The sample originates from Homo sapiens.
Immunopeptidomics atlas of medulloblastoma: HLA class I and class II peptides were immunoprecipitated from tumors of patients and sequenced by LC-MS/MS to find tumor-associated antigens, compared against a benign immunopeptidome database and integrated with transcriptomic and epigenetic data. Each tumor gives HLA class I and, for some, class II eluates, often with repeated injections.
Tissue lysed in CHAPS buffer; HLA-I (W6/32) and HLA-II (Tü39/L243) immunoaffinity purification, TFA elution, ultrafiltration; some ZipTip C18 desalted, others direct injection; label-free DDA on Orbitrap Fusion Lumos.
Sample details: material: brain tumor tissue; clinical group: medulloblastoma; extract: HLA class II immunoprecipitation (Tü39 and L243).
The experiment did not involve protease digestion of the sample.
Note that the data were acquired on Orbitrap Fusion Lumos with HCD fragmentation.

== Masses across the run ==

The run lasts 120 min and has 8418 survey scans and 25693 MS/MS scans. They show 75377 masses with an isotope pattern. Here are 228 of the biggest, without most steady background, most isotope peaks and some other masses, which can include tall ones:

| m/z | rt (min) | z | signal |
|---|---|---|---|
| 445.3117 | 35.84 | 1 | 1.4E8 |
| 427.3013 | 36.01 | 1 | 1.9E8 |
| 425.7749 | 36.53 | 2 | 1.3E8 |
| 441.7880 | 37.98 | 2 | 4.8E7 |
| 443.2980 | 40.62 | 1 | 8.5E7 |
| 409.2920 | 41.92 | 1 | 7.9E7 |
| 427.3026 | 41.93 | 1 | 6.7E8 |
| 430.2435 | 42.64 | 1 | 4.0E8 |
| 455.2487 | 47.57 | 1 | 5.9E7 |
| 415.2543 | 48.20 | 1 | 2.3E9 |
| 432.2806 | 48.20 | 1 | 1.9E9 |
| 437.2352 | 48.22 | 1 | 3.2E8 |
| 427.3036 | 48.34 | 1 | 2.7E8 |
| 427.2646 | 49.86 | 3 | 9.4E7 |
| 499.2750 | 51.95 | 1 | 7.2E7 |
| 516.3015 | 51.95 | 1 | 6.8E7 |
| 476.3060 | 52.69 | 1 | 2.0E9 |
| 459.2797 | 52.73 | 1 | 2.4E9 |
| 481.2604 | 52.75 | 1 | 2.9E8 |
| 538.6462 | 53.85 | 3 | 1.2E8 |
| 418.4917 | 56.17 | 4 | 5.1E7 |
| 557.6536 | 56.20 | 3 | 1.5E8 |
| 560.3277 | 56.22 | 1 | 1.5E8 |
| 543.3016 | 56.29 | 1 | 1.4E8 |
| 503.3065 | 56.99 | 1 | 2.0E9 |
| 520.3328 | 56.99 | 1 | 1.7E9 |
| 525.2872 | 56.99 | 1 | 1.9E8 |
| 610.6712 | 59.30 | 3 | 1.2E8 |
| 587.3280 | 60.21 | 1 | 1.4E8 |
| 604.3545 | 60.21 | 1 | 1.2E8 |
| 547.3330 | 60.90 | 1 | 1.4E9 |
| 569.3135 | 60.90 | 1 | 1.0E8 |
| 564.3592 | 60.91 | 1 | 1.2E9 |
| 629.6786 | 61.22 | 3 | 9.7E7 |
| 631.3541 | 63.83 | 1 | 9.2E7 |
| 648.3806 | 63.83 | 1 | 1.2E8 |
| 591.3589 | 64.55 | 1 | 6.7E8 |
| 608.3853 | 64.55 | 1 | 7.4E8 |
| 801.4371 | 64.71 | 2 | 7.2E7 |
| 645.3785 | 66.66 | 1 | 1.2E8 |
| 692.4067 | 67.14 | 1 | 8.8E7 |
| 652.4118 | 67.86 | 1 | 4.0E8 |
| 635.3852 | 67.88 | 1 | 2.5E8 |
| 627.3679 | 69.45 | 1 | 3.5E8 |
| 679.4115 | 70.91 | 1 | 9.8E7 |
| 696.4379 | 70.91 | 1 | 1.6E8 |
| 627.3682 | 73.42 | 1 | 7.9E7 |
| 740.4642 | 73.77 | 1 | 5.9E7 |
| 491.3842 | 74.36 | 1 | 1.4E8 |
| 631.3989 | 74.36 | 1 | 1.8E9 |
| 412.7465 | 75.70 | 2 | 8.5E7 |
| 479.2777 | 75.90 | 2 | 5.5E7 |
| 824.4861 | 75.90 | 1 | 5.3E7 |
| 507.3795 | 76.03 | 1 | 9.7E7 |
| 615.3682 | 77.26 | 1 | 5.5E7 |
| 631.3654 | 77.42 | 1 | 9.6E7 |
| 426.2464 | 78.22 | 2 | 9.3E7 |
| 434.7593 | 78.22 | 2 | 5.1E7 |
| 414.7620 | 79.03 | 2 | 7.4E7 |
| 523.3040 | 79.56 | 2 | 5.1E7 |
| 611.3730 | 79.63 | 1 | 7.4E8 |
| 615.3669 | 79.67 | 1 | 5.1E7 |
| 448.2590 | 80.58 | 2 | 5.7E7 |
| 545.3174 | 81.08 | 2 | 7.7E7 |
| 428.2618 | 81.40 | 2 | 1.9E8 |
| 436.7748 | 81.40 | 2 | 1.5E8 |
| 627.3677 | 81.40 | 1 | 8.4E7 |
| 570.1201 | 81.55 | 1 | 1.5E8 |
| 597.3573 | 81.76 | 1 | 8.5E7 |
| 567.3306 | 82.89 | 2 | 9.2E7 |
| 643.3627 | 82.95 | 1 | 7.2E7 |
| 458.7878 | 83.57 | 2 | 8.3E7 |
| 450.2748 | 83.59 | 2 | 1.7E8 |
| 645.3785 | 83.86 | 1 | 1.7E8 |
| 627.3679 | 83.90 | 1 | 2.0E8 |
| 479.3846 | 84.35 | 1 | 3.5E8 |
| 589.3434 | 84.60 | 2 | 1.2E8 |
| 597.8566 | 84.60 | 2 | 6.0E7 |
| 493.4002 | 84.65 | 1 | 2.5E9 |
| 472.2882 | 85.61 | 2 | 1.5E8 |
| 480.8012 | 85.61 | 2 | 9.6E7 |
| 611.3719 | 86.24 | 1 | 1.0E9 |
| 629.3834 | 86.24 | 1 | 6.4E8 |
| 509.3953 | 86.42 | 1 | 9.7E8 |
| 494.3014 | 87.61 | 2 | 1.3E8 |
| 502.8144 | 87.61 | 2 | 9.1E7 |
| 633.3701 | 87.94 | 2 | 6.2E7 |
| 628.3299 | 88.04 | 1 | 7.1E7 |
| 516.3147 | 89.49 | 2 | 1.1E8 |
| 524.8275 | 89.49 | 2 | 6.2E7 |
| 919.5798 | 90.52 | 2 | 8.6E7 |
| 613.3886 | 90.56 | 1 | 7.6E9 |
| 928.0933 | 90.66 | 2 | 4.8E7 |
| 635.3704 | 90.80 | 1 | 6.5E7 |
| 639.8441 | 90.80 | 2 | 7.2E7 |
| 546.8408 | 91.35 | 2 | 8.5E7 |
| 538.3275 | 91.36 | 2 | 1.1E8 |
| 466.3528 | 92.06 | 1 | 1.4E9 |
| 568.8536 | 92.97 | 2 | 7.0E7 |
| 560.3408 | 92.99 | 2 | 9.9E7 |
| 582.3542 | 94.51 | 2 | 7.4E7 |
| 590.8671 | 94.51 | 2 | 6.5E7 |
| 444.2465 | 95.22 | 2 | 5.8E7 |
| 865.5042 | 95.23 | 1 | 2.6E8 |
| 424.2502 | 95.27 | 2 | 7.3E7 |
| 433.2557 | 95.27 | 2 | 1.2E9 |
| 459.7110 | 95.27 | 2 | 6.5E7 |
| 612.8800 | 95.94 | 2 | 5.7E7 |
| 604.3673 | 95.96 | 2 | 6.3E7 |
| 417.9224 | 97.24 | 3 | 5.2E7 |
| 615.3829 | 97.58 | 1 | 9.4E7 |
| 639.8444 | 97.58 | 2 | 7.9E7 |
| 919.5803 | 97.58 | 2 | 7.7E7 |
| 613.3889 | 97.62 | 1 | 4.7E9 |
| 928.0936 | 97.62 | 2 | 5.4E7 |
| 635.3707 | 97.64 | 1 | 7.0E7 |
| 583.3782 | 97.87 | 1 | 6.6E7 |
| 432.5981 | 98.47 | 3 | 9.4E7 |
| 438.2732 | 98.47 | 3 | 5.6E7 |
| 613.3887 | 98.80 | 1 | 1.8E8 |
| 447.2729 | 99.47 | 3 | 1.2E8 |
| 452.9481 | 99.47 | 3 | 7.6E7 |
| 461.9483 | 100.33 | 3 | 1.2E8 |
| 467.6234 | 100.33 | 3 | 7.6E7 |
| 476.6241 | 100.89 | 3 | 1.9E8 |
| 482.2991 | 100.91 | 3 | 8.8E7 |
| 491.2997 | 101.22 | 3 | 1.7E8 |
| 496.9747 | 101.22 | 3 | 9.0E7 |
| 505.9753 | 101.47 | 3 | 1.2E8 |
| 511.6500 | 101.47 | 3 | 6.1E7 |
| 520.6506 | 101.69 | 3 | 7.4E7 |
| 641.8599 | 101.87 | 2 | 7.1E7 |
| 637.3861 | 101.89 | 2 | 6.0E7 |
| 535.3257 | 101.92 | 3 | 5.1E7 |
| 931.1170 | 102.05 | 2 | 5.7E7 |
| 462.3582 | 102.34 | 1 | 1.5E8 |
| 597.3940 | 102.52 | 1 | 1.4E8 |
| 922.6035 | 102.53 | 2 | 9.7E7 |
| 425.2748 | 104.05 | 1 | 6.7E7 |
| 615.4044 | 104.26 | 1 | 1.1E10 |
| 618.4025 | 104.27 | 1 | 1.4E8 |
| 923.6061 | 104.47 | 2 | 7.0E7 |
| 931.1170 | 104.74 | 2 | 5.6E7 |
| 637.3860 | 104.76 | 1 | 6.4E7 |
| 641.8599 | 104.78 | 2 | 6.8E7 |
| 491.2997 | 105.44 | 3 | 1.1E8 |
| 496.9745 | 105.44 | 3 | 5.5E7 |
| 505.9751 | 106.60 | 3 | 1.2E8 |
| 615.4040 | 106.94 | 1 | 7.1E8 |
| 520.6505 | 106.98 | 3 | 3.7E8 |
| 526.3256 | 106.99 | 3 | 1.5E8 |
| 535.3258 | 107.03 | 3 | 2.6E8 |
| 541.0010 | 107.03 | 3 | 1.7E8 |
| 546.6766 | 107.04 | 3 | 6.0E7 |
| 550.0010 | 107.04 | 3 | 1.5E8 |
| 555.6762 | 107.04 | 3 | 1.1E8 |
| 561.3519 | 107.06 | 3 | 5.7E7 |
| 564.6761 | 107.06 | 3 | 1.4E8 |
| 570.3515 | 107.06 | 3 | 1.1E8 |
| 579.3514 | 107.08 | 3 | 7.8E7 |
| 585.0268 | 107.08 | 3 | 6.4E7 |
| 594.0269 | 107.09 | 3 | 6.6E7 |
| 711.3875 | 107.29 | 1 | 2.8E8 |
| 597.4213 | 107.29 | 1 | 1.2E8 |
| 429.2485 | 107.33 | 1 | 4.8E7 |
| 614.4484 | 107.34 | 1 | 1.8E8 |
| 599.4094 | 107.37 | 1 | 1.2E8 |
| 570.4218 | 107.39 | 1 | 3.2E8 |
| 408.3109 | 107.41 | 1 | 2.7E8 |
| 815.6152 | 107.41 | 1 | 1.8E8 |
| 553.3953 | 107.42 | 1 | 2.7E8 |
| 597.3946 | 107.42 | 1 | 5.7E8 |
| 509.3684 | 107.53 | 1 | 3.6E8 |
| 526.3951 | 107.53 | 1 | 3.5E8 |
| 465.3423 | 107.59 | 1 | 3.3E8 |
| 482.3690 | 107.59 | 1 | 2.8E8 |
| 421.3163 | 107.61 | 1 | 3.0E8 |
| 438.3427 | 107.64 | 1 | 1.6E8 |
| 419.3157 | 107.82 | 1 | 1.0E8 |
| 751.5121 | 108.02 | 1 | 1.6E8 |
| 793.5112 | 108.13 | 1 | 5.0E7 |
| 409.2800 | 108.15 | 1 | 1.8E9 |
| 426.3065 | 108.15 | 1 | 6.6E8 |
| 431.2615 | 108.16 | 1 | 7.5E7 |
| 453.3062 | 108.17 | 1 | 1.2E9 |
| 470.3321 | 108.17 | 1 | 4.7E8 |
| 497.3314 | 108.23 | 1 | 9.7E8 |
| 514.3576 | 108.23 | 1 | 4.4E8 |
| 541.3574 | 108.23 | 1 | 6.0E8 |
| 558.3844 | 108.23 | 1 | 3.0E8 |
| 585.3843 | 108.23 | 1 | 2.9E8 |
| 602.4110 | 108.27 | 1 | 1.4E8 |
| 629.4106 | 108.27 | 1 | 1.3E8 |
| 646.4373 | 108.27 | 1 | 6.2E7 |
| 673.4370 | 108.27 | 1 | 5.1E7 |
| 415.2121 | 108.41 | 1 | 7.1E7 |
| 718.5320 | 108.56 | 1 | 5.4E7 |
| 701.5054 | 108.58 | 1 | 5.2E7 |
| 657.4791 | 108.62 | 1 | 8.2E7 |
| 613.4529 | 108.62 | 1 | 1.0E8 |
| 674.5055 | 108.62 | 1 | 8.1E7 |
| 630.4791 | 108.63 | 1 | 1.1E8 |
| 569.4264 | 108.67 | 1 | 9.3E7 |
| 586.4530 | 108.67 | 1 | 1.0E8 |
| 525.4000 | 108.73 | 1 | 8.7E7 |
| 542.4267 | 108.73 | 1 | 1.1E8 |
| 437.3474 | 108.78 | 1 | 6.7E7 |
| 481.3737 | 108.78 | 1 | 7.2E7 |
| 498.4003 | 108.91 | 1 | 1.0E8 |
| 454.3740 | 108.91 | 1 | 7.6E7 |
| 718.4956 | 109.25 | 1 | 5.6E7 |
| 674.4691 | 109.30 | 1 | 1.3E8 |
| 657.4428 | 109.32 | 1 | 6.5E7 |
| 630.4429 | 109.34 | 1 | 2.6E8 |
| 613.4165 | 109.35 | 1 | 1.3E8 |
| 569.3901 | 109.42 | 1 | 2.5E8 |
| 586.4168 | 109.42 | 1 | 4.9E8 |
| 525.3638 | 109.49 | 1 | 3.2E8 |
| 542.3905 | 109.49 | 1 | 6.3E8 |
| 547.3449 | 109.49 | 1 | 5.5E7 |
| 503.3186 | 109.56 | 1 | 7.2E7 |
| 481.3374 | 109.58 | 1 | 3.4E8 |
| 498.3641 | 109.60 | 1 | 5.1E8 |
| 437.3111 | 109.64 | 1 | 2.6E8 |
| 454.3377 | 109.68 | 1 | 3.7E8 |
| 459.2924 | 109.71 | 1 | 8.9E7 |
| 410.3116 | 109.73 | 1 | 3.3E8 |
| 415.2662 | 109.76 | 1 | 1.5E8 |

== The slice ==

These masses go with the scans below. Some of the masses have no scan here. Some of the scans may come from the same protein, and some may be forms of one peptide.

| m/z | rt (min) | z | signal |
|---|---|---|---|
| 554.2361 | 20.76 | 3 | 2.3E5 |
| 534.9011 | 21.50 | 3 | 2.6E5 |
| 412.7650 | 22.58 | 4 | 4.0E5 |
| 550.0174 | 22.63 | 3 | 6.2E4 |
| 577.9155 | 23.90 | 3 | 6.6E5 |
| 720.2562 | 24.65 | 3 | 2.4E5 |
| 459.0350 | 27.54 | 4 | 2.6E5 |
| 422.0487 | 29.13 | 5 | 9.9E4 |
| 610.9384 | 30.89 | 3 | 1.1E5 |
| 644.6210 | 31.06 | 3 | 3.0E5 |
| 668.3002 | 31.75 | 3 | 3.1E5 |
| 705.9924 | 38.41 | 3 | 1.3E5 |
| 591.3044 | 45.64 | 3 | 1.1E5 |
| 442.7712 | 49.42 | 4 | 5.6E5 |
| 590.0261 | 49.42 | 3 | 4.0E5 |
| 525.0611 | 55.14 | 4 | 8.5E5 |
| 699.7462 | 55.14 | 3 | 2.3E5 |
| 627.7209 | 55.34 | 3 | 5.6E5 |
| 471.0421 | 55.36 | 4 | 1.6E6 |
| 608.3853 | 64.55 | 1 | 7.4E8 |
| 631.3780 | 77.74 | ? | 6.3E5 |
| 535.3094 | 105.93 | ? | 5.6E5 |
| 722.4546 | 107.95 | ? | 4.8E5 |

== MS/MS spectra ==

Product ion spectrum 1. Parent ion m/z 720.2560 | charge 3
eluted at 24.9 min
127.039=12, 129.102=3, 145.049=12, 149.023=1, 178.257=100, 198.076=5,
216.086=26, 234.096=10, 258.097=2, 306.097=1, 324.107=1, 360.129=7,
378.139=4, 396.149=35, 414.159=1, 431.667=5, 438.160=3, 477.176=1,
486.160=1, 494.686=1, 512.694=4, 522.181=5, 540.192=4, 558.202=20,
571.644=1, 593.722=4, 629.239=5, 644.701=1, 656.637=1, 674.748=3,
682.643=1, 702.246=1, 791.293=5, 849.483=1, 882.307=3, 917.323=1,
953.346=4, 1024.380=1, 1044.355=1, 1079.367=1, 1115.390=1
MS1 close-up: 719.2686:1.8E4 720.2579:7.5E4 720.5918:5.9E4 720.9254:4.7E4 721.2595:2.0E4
What it could be:
1. NSSDESNGNDDANSESDNNSS (tentative)
Source protein: Dentin sialophosphoprotein (DSPP, Q9NZW4), if the peptide is right
Peaks accounted for:
y9 953.346
y10 +A 1024.380
b8 791.293

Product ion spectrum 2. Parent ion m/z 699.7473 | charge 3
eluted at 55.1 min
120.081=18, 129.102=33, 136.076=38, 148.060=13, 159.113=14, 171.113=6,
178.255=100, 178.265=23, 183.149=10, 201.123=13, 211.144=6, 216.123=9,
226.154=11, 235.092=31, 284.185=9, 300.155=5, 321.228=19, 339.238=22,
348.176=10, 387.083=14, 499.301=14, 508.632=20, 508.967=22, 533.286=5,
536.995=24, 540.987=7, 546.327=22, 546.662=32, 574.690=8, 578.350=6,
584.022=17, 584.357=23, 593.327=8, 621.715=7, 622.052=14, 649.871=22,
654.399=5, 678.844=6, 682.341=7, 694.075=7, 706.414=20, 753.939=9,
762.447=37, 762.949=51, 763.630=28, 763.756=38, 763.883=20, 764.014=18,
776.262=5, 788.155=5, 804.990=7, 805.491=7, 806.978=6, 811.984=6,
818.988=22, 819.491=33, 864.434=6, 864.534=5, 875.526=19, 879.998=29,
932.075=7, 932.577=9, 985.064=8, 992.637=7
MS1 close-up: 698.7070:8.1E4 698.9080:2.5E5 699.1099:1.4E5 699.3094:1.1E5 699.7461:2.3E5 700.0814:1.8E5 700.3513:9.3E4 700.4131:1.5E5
What it could be:
1. KPLPPLAFKHTVGHIILSE (firm)
Source protein: Tyrosine-protein kinase Mer (MERTK, Q12866)
Peaks accounted for:
y1 +E 148.060
y2 +S 235.092
y3 +L 348.176
y16 2+ 879.998
y18 2+ +PL 985.064
b2 +KP 226.154
b3 +L 339.238
b8 864.534
b9 +K 992.637
b14 2+ 762.447
b15 2+ +I 818.988
b16 2+ +I 875.526
b17 2+ +L 932.075
b3-H2O 321.228
b14-NH3 2+ 753.939
p-NH3 3+ 694.075
internal-PPLAFK 654.399
imm F 120.081
b14 2+ isotope 762.949
b15 2+ isotope 819.491
b17 2+ isotope 932.577

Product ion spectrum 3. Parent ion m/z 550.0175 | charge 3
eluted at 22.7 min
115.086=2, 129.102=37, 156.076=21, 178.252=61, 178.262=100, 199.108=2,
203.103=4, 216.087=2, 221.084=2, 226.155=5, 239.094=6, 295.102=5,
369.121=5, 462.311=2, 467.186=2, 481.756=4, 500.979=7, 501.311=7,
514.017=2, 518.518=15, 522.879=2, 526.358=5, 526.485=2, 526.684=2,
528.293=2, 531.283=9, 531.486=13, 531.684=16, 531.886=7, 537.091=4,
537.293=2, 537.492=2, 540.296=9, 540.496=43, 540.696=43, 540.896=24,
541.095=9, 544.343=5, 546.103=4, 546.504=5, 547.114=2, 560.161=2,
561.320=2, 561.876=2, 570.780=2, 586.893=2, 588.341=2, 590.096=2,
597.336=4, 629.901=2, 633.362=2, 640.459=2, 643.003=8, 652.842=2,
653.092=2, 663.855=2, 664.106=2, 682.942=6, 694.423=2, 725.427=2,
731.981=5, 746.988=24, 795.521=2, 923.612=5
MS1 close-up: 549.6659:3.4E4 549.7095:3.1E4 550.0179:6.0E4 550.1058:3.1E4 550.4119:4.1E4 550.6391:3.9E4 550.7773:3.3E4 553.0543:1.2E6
What it could be:
1. GQKVRLLKKALEKH (good)
Source protein: Procollagen-lysine,2-oxoglutarate 5-dioxygenase 1 (PLOD1, Q02809)
Peaks accounted for:
y1 +H 156.076
y5 597.336
y6 +K 725.427
y12 2+ 731.981
b7 795.521
b8 +K 923.612
b8 2+ 462.311
b9 2+ +K 526.358
b10 2+ +A 561.876
b12 2+ +LE 682.942
b13 2+ +K 746.988
p-NH3 3+ 544.343

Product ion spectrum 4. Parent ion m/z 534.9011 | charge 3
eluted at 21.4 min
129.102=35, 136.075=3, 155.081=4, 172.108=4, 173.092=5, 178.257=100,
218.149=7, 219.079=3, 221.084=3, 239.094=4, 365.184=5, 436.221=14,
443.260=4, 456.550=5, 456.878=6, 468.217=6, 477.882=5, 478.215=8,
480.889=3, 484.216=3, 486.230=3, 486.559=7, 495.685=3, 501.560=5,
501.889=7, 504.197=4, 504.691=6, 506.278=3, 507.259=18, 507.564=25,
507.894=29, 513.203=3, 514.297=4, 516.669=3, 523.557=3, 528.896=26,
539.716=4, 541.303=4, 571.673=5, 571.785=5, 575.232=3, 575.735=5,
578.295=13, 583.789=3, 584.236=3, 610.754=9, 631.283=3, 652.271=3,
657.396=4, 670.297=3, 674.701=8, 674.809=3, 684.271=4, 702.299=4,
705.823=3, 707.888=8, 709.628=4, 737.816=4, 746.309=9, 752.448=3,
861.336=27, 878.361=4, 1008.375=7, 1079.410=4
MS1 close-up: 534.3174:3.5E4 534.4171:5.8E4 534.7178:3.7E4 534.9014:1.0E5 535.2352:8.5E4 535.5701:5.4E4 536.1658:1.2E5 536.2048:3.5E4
What it could be:
1. QAERYDDM[Oxidation]ASAMKA (good)
Source protein: 14-3-3 protein eta (YWHAH, Q04917)
Peaks accounted for:
y2 +KA 218.149
y5 +SAM 507.259
y6 +A 578.295
y12 2+ 702.299
y13 2+ +A 737.816
b7 878.361
b8 2+ +M[Oxidation] 513.203
y12-CH4SO 2+ 670.297
b4-NH3 468.217
b5-NH3 631.283
b6-NH3 746.309
b7-NH3 861.336
b8-NH3 1008.375
b8-H2O 2+ 504.197
b8-NH3 2+ 504.691
b9-NH3 1079.410
b9-H2O 2+ 539.716
b12-H2O 2+ 684.271
a2 172.108
p-H2O 3+ 528.896
imm Y 136.075

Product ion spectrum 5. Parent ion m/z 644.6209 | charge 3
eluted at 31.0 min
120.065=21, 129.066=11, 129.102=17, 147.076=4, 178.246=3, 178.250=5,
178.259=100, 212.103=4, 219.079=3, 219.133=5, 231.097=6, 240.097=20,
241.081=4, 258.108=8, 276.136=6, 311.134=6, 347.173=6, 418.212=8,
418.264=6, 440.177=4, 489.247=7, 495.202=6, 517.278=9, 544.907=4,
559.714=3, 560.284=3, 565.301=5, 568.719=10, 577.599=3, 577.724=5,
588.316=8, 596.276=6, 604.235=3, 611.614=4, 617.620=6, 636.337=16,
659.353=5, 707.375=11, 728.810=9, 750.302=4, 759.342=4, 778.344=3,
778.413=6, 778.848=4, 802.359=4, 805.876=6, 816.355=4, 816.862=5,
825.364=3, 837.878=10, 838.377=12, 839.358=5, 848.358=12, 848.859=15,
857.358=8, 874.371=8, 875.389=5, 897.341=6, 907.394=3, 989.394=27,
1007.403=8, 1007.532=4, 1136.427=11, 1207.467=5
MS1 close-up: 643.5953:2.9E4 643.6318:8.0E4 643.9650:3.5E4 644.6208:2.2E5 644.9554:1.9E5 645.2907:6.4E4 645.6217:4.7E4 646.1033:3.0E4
What it could be:
1. EQAERYDDM[Oxidation]ASAMKAVT (firm)
Source protein: 14-3-3 protein eta (YWHAH, Q04917)
Peaks accounted for:
y1 +T 120.065
y2 +V 219.133
y4 +KA 418.264
y7 +SAM 707.375
y8 +A 778.413
y14 2+ 802.359
y15 2+ +A 837.878
b2 +EQ 258.108
b8 1007.403
b9 2+ +M[Oxidation] 577.724
b15 2+ 857.358
y15-CH4SO 2+ 805.876
b2-H2O 240.097
b2-NH3 241.081
b3-H2O 311.134
b4-H2O 440.177
b5-H2O 596.276
b6-H2O 759.342
b7-H2O 874.371
b8-H2O 989.394
b8-H2O 2+ 495.202
b9-H2O 1136.427
b9-H2O 2+ 568.719
b10-H2O 1207.467
b10-H2O 2+ 604.235
b15-H2O 2+ 848.358
b15-NH3 2+ 848.859
internal-M[Oxidation]A 219.079
internal-SAMK 418.212
y15 2+ isotope 838.377

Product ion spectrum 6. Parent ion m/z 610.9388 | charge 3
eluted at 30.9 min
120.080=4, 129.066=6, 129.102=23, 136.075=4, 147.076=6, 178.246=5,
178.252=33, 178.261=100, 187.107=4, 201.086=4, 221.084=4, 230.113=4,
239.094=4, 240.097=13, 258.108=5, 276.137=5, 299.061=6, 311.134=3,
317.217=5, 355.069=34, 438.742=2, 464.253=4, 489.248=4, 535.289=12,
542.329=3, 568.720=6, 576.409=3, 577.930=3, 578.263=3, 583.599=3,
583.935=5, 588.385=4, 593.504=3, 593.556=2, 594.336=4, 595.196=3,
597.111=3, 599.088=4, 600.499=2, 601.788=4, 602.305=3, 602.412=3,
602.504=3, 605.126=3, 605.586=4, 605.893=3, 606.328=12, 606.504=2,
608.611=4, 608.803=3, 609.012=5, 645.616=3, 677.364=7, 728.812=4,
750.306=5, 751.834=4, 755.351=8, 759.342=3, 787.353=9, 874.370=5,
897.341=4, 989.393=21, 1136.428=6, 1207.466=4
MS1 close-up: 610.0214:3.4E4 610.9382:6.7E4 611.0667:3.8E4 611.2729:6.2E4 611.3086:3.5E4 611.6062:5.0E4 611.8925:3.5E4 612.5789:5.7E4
Against scan 5, this peptide measures about 101.05 Da lighter. The peaks in common include that scan's b2. Shifted by that mass, divided by the ion's charge: scan 5's y4 to 317.217 (y3 here), y7 to 606.328 (y6 here), y8 to 677.364 (y7 here), y14 2+ to 751.834 (y13 2+ here), y15 2+ to 787.353 (y14 2+ here).
What it could be:
1. EQAERYDDM[Oxidation]ASAMKAV (good)
Source protein: 14-3-3 protein eta (YWHAH, Q04917)
Peaks accounted for:
y3 +KAV 317.217
y6 +SAM 606.328
y7 +A 677.364
y13 2+ 751.834
y14 2+ +A 787.353
b2 +EQ 258.108
y14-CH4SO 2+ 755.351
b2-H2O 240.097
b3-H2O 311.134
b6-H2O 759.342
b7-H2O 874.370
b8-H2O 989.393
b9-H2O 1136.428
b9-H2O 2+ 568.720
b10-H2O 1207.466
a2 230.113
imm Y 136.075

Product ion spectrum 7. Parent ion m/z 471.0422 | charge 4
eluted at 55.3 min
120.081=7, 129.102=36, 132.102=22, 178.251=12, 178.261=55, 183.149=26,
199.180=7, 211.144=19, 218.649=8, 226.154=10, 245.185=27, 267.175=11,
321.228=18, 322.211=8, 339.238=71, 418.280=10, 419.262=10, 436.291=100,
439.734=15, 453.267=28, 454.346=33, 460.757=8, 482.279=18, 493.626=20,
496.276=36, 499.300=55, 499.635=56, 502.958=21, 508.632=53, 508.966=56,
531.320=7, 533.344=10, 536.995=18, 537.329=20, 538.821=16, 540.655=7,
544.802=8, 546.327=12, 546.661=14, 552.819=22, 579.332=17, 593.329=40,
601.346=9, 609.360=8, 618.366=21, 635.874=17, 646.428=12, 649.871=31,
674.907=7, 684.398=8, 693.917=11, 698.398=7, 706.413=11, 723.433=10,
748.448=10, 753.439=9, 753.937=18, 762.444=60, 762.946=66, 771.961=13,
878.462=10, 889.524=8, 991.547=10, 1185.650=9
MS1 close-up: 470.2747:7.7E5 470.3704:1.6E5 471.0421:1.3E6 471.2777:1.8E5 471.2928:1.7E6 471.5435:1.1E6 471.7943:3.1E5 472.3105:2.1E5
Compared with scan 2, this peptide measures about 216.08 Da lighter. Recurring here: scan 2's b2, b3 and b14 2+. Moved by the same mass, divided by the ion's charge: that scan's y16 2+ to 771.961 (y14 2+ here).
What it could be:
1. KPLPPLAFKHTVGHIIL (firm)
Source protein: Tyrosine-protein kinase Mer (MERTK, Q12866)
Peaks accounted for:
y1 +L 132.102
y2 +I 245.185
y8 889.524
y11 2+ +AFK 618.366
y12 2+ +L 674.907
y13 2+ +P 723.433
y14 2+ +P 771.961
b2 +KP 226.154
b3 +L 339.238
b4 +P 436.291
b4 2+ 218.649
b5 +P 533.344
b5 2+ 267.175
b6 +L 646.428
b13 2+ 693.917
b14 2+ +H 762.444
b14 3+ 508.632
b15 3+ +I 546.327
y11-H2O 2+ 609.360
b3-H2O 321.228
b3-NH3 322.211
b4-H2O 418.280
b4-NH3 419.262
b14-H2O 2+ 753.439
b14-NH3 2+ 753.937
internal-PL-CO 183.149
internal-PL 211.144
imm F 120.081
b14 3+ isotope 508.966
b15 3+ isotope 546.661
b14 2+ isotope 762.946

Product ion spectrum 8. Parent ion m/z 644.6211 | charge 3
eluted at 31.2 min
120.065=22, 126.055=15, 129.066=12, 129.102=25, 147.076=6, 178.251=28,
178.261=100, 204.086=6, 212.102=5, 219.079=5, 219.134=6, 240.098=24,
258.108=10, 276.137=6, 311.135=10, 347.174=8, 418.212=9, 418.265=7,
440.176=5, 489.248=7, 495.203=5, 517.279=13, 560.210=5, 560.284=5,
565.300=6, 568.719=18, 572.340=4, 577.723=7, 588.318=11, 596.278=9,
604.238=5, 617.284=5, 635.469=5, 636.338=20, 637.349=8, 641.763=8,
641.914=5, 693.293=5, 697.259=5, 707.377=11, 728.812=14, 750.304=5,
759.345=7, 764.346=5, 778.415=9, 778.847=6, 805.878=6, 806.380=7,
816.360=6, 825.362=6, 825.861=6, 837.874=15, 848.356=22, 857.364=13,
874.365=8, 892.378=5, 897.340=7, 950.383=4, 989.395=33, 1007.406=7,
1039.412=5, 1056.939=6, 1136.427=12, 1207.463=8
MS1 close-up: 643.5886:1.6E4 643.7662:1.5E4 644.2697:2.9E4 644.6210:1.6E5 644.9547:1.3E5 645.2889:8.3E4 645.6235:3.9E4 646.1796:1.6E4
Same precursor as scan 5 and at about the same time. The peaks in common include that scan's b9 2+, b15 2+, y1, y2, y4, y7, y8 and y15 2+.
What it could be:
1. EQAERYDDM[Oxidation]ASAMKAVT (firm)
Source protein: 14-3-3 protein eta (YWHAH, Q04917)
Peaks accounted for:
y1 +T 120.065
y2 +V 219.134
y4 +KA 418.265
y7 +SAM 707.377
y8 +A 778.415
y15 2+ 837.874
b2 +EQ 258.108
b7 892.378
b8 +D 1007.406
b9 2+ +M[Oxidation] 577.723
b15 2+ 857.364
y15-CH4SO 2+ 805.878
b2-H2O 240.098
b3-H2O 311.135
b4-H2O 440.176
b5-H2O 596.278
b6-H2O 759.345
b7-H2O 874.365
b8-H2O 989.395
b8-H2O 2+ 495.203
b9-H2O 1136.427
b9-H2O 2+ 568.719
b10-H2O 1207.463
b10-H2O 2+ 604.238
b15-H2O 2+ 848.356
internal-M[Oxidation]A 219.079
internal-SAMK 418.212
y15-CH4SO 2+ isotope 806.380

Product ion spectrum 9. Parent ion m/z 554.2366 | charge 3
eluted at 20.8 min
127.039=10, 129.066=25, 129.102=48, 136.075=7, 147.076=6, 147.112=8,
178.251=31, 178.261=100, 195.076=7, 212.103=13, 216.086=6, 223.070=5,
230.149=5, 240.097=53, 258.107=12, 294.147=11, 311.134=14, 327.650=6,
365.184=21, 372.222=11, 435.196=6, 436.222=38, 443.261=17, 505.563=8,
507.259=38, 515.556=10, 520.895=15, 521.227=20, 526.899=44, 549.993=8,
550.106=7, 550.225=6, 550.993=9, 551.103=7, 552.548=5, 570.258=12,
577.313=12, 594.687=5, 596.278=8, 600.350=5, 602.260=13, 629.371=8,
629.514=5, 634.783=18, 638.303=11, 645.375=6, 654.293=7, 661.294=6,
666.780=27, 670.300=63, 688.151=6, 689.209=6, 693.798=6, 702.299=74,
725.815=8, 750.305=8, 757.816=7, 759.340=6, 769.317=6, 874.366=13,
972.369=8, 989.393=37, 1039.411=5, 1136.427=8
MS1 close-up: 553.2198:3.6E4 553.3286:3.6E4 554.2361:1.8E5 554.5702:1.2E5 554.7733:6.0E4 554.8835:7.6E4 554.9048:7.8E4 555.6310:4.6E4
Compared with scan 6, this peptide measures about 170.11 Da lighter. The peaks in common include scan 6's b2. Moved by the same mass, divided by the ion's charge: scan 6's y3 to 147.112 (y1 here), y6 to 436.222 (y4 here), y7 to 507.259 (y5 here), y13 2+ to 666.780 (y11 2+ here), y14 2+ to 702.299 (y12 2+ here).
What it could be:
1. EQAERYDDM[Oxidation]ASAMK (good)
2. EQAERYDDMASAM[Oxidation]K (speculative)
Source protein: 14-3-3 protein eta (YWHAH, Q04917)
Peaks accounted for under the best match:
y1 +K 147.112
y4 +SAM 436.222
y5 +A 507.259
y6 +M[Oxidation] 654.293
y6 2+ 327.650
y7 +D 769.317
y10 2+ +RYD 602.260
y11 2+ +E 666.780
y12 2+ +A 702.299
b2 +EQ 258.107
y1-H2O 129.102
y10-CH4SO 2+ 570.258
y11-CH4SO 2+ 634.783
y12-CH4SO 2+ 670.300
y13-NH3 2+ 757.816
b2-H2O 240.097
b3-H2O 311.134
b5-H2O 596.278
b6-H2O 759.340
b7-H2O 874.366
b8-H2O 989.393
b9-H2O 1136.427
internal-RYD 435.196
internal-RYDD 550.225
imm Y 136.075

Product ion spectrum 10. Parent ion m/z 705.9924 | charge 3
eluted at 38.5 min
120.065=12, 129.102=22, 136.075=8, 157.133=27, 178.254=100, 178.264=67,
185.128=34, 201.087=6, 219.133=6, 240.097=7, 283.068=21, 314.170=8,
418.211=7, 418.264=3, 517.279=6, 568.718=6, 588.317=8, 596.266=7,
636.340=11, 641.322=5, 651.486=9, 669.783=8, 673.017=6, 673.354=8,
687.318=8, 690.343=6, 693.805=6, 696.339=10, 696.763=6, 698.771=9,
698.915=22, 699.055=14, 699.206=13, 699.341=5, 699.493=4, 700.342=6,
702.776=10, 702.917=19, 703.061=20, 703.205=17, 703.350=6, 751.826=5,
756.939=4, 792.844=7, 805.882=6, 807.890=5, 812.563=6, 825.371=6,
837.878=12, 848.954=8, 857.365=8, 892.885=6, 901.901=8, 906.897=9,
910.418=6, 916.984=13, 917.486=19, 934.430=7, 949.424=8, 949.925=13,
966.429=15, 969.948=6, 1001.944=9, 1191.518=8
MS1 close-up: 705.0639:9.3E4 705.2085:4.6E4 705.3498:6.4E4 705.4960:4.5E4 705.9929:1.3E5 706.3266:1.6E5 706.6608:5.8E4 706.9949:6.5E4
Against scan 8, this peptide measures about 184.11 Da heavier. Recurring here: that scan's y1, y2, y4 and y15 2+. Moved by the same mass, divided by the ion's charge: that scan's b8 to 1191.518 (b10 here), b9 2+ to 669.783 (b11 2+ here), b15 2+ to 949.424 (b17 2+ here).
What it could be:
1. LAEQAERYDDM[Oxidation]ASAMKAVT (tentative)
2. LAEQAERYDDMASAM[Oxidation]KAVT (tentative)
Source protein: 14-3-3 protein eta (YWHAH, Q04917)
Peaks accounted for under the best match:
y1 +T 120.065
y2 +V 219.133
y4 +KA 418.264
y15 2+ 837.878
y16 2+ +Q 901.901
y17 2+ +E 966.429
y18 2+ +A 1001.944
b2 +LA 185.128
b3 +E 314.170
b10 1191.518
b10 2+ 596.266
b11 2+ +M[Oxidation] 669.783
b17 2+ 949.424
y7-NH3 690.343
y17-CH4SO 2+ 934.430
y18-CH4SO 2+ 969.948
a2 157.133
internal-SAMK 418.211
imm Y 136.075
b17 2+ isotope 949.925

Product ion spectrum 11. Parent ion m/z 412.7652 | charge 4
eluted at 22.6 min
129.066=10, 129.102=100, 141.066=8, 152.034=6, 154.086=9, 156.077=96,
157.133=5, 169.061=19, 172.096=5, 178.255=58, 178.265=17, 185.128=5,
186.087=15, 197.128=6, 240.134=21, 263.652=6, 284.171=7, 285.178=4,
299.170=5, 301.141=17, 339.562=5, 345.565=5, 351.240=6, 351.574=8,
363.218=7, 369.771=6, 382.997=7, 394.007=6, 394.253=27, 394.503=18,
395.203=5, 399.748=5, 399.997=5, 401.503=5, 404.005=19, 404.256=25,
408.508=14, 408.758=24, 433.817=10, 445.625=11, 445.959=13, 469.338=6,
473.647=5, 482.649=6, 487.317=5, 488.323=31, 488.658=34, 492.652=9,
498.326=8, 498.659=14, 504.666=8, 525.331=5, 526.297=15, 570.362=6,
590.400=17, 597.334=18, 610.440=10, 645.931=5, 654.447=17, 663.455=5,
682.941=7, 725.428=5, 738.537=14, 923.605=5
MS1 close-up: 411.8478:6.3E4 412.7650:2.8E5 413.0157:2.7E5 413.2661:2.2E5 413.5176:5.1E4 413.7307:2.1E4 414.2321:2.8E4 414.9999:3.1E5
The same neutral mass as scan 3, in a different charge state and at about the same time. Shared peaks include that scan's b8, b12 2+, y1, y5 and y6.
What it could be:
1. GQKVRLLKKALEKH (firm)
Source protein: Procollagen-lysine,2-oxoglutarate 5-dioxygenase 1 (PLOD1, Q02809)
Peaks accounted for:
y1 +H 156.077
y2 +K 284.171
y4 +LE 526.297
y4 2+ 263.652
y5 +A 597.334
y5 2+ 299.170
y6 +K 725.428
y6 2+ 363.218
y11 3+ 445.625
y12 3+ +K 488.323
b2 +GQ 186.087
b5 2+ +KVR 285.178
b8 +LLK 923.605
b9 3+ +K 351.240
b12 2+ +ALE 682.941
b13 3+ +K 498.326
y3-H2O 395.203
b2-NH3 169.061
p-NH3 4+ 408.508
b9 3+ isotope 351.574
p-NH3 4+ isotope 408.758
y11 3+ isotope 445.959
y12 3+ isotope 488.658
b13 3+ isotope 498.659

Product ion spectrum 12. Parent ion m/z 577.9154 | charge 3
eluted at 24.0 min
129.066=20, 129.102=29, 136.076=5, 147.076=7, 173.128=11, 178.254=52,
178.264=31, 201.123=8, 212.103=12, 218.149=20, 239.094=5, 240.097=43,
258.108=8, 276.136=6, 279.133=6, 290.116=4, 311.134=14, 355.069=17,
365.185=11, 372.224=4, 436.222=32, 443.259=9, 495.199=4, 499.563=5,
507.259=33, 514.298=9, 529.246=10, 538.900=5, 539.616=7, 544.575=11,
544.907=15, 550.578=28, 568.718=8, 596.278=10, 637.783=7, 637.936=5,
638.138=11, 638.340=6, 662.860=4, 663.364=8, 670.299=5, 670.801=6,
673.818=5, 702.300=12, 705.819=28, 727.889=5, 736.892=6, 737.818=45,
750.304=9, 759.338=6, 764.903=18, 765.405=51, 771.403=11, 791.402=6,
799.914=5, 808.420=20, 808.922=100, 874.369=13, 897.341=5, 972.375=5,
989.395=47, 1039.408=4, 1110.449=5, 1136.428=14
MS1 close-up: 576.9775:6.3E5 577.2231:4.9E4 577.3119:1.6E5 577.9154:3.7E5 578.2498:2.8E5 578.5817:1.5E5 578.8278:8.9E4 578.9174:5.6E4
Against scan 9, this peptide measures about 71.04 Da heavier. Shared peaks include scan 9's b2. Moved by the same mass, divided by the ion's charge: scan 9's y1 to 218.149 (y2 here), y10 2+ to 637.783 (y11 2+ here), y11 2+ to 702.300 (y12 2+ here), y12 2+ to 737.818 (y13 2+ here).
What it could be:
1. EQAERYDDMASAM[Oxidation]KA (tentative)
2. EQAERYDDM[Oxidation]ASAMKA (tentative)
Source protein: 14-3-3 protein eta (YWHAH, Q04917)
Peaks accounted for under the best match:
y2 +KA 218.149
y3 +M[Oxidation] 365.185
y4 +A 436.222
y11 2+ 637.783
y12 2+ +E 702.300
y13 2+ +A 737.818
b2 +EQ 258.108
y2-NH3 201.123
y4-CH4SO 372.224
y12-CH4SO 2+ 670.299
y13-CH4SO 2+ 705.819
b2-H2O 240.097
b3-H2O 311.134
b5-H2O 596.278
b6-H2O 759.338
b7-H2O 874.369
b8-H2O 989.395
b8-H2O 2+ 495.199
internal-MAS 290.116
imm Y 136.076
y12-CH4SO 2+ isotope 670.801

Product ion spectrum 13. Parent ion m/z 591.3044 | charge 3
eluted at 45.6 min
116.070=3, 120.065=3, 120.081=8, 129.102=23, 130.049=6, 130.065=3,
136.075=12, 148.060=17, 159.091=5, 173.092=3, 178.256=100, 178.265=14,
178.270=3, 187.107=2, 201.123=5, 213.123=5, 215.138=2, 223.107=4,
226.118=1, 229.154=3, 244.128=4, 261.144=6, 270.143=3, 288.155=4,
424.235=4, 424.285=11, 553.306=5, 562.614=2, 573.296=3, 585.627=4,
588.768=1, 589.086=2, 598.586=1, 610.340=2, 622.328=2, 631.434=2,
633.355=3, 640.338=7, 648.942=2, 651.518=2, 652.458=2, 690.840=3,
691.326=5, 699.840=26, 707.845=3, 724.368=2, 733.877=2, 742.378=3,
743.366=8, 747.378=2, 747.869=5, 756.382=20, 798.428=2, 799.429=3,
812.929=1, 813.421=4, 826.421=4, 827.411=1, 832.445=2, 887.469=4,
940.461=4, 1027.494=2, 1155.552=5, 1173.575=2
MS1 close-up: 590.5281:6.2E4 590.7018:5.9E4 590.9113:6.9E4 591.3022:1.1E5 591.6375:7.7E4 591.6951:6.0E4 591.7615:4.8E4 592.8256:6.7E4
What it could be:
1. RPVAESWNSQKDLLE (firm)
Source protein: HLA class II histocompatibility antigen, DR beta 3 chain (HLA-DRB3, P79483)
Peaks accounted for:
y1 +E 148.060
y2 +L 261.144
y7 832.445
b5 553.306
b6 +S 640.338
b7 +W 826.421
b8 +N 940.461
b9 +S 1027.494
b10 +Q 1155.552
b12 2+ +KD 699.840
b13 2+ +L 756.382
b14 2+ +L 812.929
y1-H2O 130.049
b6-H2O 622.328
b12-H2O 2+ 690.840
b12-NH3 2+ 691.326
b13-H2O 2+ 747.378
b13-NH3 2+ 747.869
a7 798.428
p-NH3 3+ 585.627
imm W 159.091

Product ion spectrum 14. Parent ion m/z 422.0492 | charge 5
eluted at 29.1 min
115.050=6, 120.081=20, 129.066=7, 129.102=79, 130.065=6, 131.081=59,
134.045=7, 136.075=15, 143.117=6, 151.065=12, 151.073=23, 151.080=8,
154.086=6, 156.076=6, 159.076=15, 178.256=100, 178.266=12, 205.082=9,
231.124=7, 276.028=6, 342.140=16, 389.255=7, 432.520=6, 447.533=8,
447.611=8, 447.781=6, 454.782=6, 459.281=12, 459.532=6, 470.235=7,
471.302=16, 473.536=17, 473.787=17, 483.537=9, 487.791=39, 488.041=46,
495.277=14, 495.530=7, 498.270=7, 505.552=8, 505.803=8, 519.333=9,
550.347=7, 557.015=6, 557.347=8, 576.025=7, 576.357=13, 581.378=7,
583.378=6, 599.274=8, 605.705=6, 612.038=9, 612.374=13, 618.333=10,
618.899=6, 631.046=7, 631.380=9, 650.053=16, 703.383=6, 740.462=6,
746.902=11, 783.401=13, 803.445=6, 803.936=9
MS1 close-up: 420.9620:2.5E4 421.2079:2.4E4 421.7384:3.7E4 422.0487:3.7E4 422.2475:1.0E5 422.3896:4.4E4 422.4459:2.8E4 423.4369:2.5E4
What it could be:
1. SAGGGQKVRLLKKALEKHAD (firm)
Source protein: Procollagen-lysine,2-oxoglutarate 5-dioxygenase 1 (PLOD1, Q02809)
Peaks accounted for:
y1 +D 134.045
y2 +A 205.082
y3 +H 342.140
y4 +K 470.235
y5 +E 599.274
y7 +AL 783.401
y14 3+ 550.347
y16 3+ +GQ 612.038
y17 3+ +G 631.046
y18 3+ +G 650.053
b2 +SA 159.076
a2 131.081
y16 3+ isotope 612.374
y17 3+ isotope 631.380

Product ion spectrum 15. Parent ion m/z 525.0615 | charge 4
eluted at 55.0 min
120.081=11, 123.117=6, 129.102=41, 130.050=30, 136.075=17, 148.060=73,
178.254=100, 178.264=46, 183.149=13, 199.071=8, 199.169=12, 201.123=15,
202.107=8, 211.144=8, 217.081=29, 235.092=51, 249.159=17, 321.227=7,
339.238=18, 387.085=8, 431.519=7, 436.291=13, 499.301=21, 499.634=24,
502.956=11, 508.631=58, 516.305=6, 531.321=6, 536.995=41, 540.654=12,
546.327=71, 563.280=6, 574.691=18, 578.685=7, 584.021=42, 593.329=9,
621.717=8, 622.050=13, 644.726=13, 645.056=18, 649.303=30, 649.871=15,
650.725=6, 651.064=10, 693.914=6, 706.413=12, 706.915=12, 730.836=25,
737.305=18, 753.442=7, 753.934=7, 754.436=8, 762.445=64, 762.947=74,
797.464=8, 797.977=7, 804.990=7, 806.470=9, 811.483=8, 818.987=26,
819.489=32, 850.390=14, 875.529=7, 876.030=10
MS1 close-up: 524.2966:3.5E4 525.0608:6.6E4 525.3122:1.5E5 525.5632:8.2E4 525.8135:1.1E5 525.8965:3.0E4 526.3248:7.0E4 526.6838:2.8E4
The same neutral mass as scan 2, at another charge and at about the same time. Recurring here: scan 2's b3, b14 2+, b15 2+, b16 2+, y1 and y2.
What it could be:
1. KPLPPLAFKHTVGHIILSE (good)
Source protein: Tyrosine-protein kinase Mer (MERTK, Q12866)
Peaks accounted for:
y1 +E 148.060
y2 +S 235.092
b3 +KPL 339.238
b4 +P 436.291
b13 2+ 693.914
b14 2+ +H 762.445
b14 3+ 508.631
b15 2+ +I 818.987
b15 3+ 546.327
b16 2+ +I 875.529
b16 3+ 584.021
b17 3+ +L 621.717
b18 3+ +S 650.725
y1-H2O 130.050
y2-H2O 217.081
b3-H2O 321.227
b14-H2O 2+ 753.442
b14-NH3 2+ 753.934
imm F 120.081
b17 3+ isotope 622.050
b18 3+ isotope 651.064
b14-NH3 2+ isotope 754.436
b14 2+ isotope 762.947
b15 2+ isotope 819.489
b16 2+ isotope 876.030

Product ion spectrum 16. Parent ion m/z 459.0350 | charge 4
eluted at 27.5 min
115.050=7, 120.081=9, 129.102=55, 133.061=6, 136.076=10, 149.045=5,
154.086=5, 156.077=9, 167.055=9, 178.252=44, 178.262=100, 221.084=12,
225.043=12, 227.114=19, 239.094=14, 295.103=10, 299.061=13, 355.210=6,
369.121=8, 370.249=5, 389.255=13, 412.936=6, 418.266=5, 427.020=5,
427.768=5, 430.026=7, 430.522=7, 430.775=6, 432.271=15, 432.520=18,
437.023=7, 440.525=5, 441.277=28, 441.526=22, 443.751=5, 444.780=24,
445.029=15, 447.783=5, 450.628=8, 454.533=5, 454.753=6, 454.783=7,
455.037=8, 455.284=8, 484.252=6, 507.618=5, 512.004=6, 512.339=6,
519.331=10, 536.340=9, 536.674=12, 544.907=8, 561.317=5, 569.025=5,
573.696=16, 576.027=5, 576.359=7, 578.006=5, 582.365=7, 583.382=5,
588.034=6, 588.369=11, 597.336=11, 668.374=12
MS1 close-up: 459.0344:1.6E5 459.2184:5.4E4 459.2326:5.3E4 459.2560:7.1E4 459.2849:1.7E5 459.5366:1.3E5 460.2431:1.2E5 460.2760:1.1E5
What it could be:
1. GGGQKVRLLKKALEKHA (firm)
Source protein: Procollagen-lysine,2-oxoglutarate 5-dioxygenase 1 (PLOD1, Q02809)
Peaks accounted for:
y2 +HA 227.114
y3 +K 355.210
y4 +E 484.252
y5 +L 597.336
y6 +A 668.374
y13 3+ 512.004
y15 3+ +GQ 573.696
y15 4+ 430.522
y16 4+ +G 444.780
b2 +GG 115.050
b9 2+ 455.284
b10 2+ +K 519.331
b11 2+ +K 583.382
b11 3+ 389.255
b12 3+ +A 412.936
b13 3+ +L 450.628
b15 3+ +EK 536.340
p-H2O 4+ 454.533
p-NH3 4+ 454.783
y15 4+ isotope 430.775
y16 4+ isotope 445.029
p-NH3 4+ isotope 455.037
y13 3+ isotope 512.339
b15 3+ isotope 536.674

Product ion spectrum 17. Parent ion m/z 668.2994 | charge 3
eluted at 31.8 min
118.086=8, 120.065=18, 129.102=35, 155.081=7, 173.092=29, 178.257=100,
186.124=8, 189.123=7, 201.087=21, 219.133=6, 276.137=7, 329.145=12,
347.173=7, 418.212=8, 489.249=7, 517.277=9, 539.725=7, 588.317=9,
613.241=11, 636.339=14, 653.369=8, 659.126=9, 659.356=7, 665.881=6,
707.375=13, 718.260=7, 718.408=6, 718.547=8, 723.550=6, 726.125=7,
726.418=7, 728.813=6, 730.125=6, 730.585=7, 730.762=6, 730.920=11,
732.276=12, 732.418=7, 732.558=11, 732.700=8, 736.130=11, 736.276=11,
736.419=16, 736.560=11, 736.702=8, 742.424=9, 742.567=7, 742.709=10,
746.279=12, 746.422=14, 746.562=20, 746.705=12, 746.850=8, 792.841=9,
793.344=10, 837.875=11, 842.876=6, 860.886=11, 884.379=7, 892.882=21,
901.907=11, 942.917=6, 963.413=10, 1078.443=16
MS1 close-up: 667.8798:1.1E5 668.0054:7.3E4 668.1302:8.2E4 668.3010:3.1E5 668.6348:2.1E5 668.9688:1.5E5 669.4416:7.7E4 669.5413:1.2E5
Relative to scan 8, this peptide measures about 71.03 Da heavier. The peaks in common include scan 8's y1, y2, y7 and y15 2+. Moved by the same mass, divided by the ion's charge: that scan's b2 to 329.145 (b3 here), b7 to 963.413 (b8 here), b8 to 1078.443 (b9 here), b9 2+ to 613.241 (b10 2+ here), b15 2+ to 892.882 (b16 2+ here).
What it could be:
1. AEQAERYDDM[Oxidation]ASAMKAVT (fair)
2. AEQAERYDDMASAM[Oxidation]KAVT (speculative)
Source protein: 14-3-3 protein eta (YWHAH, Q04917)
Peaks accounted for under the best match:
y1 +T 120.065
y2 +V 219.133
y7 707.375
y15 2+ 837.875
y16 2+ +Q 901.907
b2 +AE 201.087
b3 +Q 329.145
b8 963.413
b9 +D 1078.443
b9 2+ 539.725
b10 2+ +M[Oxidation] 613.241
b16 2+ 892.882
a2 173.092
internal-SAMK 418.212

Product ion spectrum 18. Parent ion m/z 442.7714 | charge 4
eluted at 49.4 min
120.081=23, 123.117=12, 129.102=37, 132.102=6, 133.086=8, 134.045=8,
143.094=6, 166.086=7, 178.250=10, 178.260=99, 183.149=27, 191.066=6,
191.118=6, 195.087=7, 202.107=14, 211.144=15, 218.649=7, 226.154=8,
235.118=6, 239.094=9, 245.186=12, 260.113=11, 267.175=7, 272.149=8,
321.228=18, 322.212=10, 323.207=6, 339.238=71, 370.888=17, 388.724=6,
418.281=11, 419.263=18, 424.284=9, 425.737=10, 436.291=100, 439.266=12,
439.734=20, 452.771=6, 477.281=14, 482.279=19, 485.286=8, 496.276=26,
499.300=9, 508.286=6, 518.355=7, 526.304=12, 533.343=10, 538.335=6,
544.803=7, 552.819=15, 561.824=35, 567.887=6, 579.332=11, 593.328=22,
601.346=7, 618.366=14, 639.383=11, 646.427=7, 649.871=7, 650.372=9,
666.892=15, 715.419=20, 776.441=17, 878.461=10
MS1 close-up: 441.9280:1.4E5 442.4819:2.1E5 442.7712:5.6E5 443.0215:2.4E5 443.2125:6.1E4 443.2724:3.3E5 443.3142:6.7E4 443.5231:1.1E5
Relative to scan 7, the neutral mass is about 113.08 Da lighter. The peaks in common include that scan's b3, b4, b4 2+, b5, b5 2+, b6, y1 and y2. Moved by the same mass, divided by the ion's charge: that scan's y8 to 776.441 (y7 here), y11 2+ to 561.824 (y10 2+ here), y12 2+ to 618.366 (y11 2+ here), y13 2+ to 666.892 (y12 2+ here), y14 2+ to 715.419 (y13 2+ here).
What it could be:
1. KPLPPLAFKHTVGHII (firm)
Source protein: Tyrosine-protein kinase Mer (MERTK, Q12866)
Peaks accounted for:
y1 +I 132.102
y2 +I 245.186
y4 +GH 439.266
y5 +V 538.335
y6 +T 639.383
y7 +H 776.441
y7 2+ 388.724
y8 2+ +K 452.771
y9 2+ +F 526.304
y10 2+ +A 561.824
y11 2+ +L 618.366
y12 2+ +P 666.892
y13 2+ +P 715.419
y13 3+ 477.281
b2 +KP 226.154
b3 +L 339.238
b4 +P 436.291
b4 2+ 218.649
b5 +P 533.343
b5 2+ 267.175
b6 +L 646.427
y10-H2O 2+ 552.819
b3-H2O 321.228
b3-NH3 322.212
b4-H2O 418.281
b4-NH3 419.263
internal-PL-CO 183.149
internal-GH 195.087
internal-PL 211.144
imm F 120.081

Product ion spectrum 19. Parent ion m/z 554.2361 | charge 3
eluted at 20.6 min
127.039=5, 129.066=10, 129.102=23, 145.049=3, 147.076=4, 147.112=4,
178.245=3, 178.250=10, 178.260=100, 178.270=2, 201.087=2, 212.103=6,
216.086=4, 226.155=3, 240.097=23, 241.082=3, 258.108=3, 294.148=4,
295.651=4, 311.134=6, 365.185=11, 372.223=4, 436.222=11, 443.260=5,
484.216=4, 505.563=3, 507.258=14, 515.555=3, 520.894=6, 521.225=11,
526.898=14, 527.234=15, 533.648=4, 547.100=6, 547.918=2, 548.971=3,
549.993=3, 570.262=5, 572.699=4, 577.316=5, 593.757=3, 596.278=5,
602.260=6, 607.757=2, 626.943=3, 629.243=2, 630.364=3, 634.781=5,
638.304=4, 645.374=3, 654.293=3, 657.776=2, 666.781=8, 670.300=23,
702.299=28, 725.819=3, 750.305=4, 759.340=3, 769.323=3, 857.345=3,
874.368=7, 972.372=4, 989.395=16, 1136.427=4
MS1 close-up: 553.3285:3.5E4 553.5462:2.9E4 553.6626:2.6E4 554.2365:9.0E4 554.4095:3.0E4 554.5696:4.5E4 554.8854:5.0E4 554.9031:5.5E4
Same precursor as scan 9 and at about the same time. The peaks in common include scan 9's y1, y4, y5, y6, y7, y10 2+, y11 2+ and y12 2+.
What it could be:
1. EQAERYDDM[Oxidation]ASAMK (fair)
2. EQAERYDDMASAM[Oxidation]K (speculative)
Source protein: 14-3-3 protein eta (YWHAH, Q04917)
Peaks accounted for under the best match:
y1 +K 147.112
y4 +SAM 436.222
y5 +A 507.258
y6 +M[Oxidation] 654.293
y7 +D 769.323
y10 2+ +RYD 602.260
y11 2+ +E 666.781
y12 2+ +A 702.299
b2 +EQ 258.108
y1-H2O 129.102
y10-CH4SO 2+ 570.262
y11-CH4SO 2+ 634.781
y11-H2O 2+ 657.776
y12-CH4SO 2+ 670.300
b2-H2O 240.097
b2-NH3 241.082
b3-H2O 311.134
b5-H2O 596.278
b6-H2O 759.340
b7-H2O 874.368
b8-H2O 989.395
b9-H2O 1136.427

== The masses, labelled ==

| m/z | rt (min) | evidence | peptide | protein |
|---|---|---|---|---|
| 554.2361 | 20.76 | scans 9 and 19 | EQAERYDDM[Oxidation]ASAMK (site uncertain) | YWHAH |
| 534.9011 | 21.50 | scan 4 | QAERYDDM[Oxidation]ASAMKA | YWHAH |
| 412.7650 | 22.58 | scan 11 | GQKVRLLKKALEKH | PLOD1 |
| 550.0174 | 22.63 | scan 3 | GQKVRLLKKALEKH | PLOD1 |
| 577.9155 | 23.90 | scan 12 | EQAERYDDMASAM[Oxidation]KA (site uncertain) | YWHAH |
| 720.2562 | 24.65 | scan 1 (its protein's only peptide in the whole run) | NSSDESNGNDDANSESDNNSS (uncertain) | DSPP, if the peptide is right (rests on one peptide) |
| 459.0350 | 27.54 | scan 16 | GGGQKVRLLKKALEKHA | PLOD1 |
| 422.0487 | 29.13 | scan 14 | SAGGGQKVRLLKKALEKHAD | PLOD1 |
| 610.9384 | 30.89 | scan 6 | EQAERYDDM[Oxidation]ASAMKAV | YWHAH |
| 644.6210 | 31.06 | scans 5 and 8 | EQAERYDDM[Oxidation]ASAMKAVT | YWHAH |
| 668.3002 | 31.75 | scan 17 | AEQAERYDDM[Oxidation]ASAMKAVT (site uncertain) | YWHAH |
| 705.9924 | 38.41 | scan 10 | LAEQAERYDDM[Oxidation]ASAMKAVT (site uncertain) | YWHAH |
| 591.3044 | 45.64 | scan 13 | RPVAESWNSQKDLLE | HLA-DRB3 |
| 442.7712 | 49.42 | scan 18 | KPLPPLAFKHTVGHII | MERTK |
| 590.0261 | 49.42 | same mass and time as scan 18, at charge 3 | KPLPPLAFKHTVGHII | MERTK |
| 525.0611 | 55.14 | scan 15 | KPLPPLAFKHTVGHIILSE | MERTK |
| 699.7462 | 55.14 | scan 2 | KPLPPLAFKHTVGHIILSE | MERTK |
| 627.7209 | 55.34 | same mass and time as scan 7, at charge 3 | KPLPPLAFKHTVGHIIL | MERTK |
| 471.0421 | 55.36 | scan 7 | KPLPPLAFKHTVGHIIL | MERTK |
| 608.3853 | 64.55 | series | likely an ethoxylated polymer, one of a series 44.026 Da apart in neutral mass | - |
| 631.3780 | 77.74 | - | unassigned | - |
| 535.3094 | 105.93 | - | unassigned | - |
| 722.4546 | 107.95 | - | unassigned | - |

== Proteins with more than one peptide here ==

- Scans 2, 7, 15 and 18: 3 peptides of Tyrosine-protein kinase Mer (MERTK, Q12866). These scans cover residues 89-107 of its 999 residues.
- Scans 3, 11, 14 and 16: 3 peptides of Procollagen-lysine,2-oxoglutarate 5-dioxygenase 1 (PLOD1, Q02809). These scans cover residues 71-90 of its 727 residues.
- Scans 4, 5, 6, 8, 9, 10, 12, 17 and 19: 7 peptides of 14-3-3 protein eta (YWHAH, Q04917). These scans cover residues 13-31 of its 246 residues.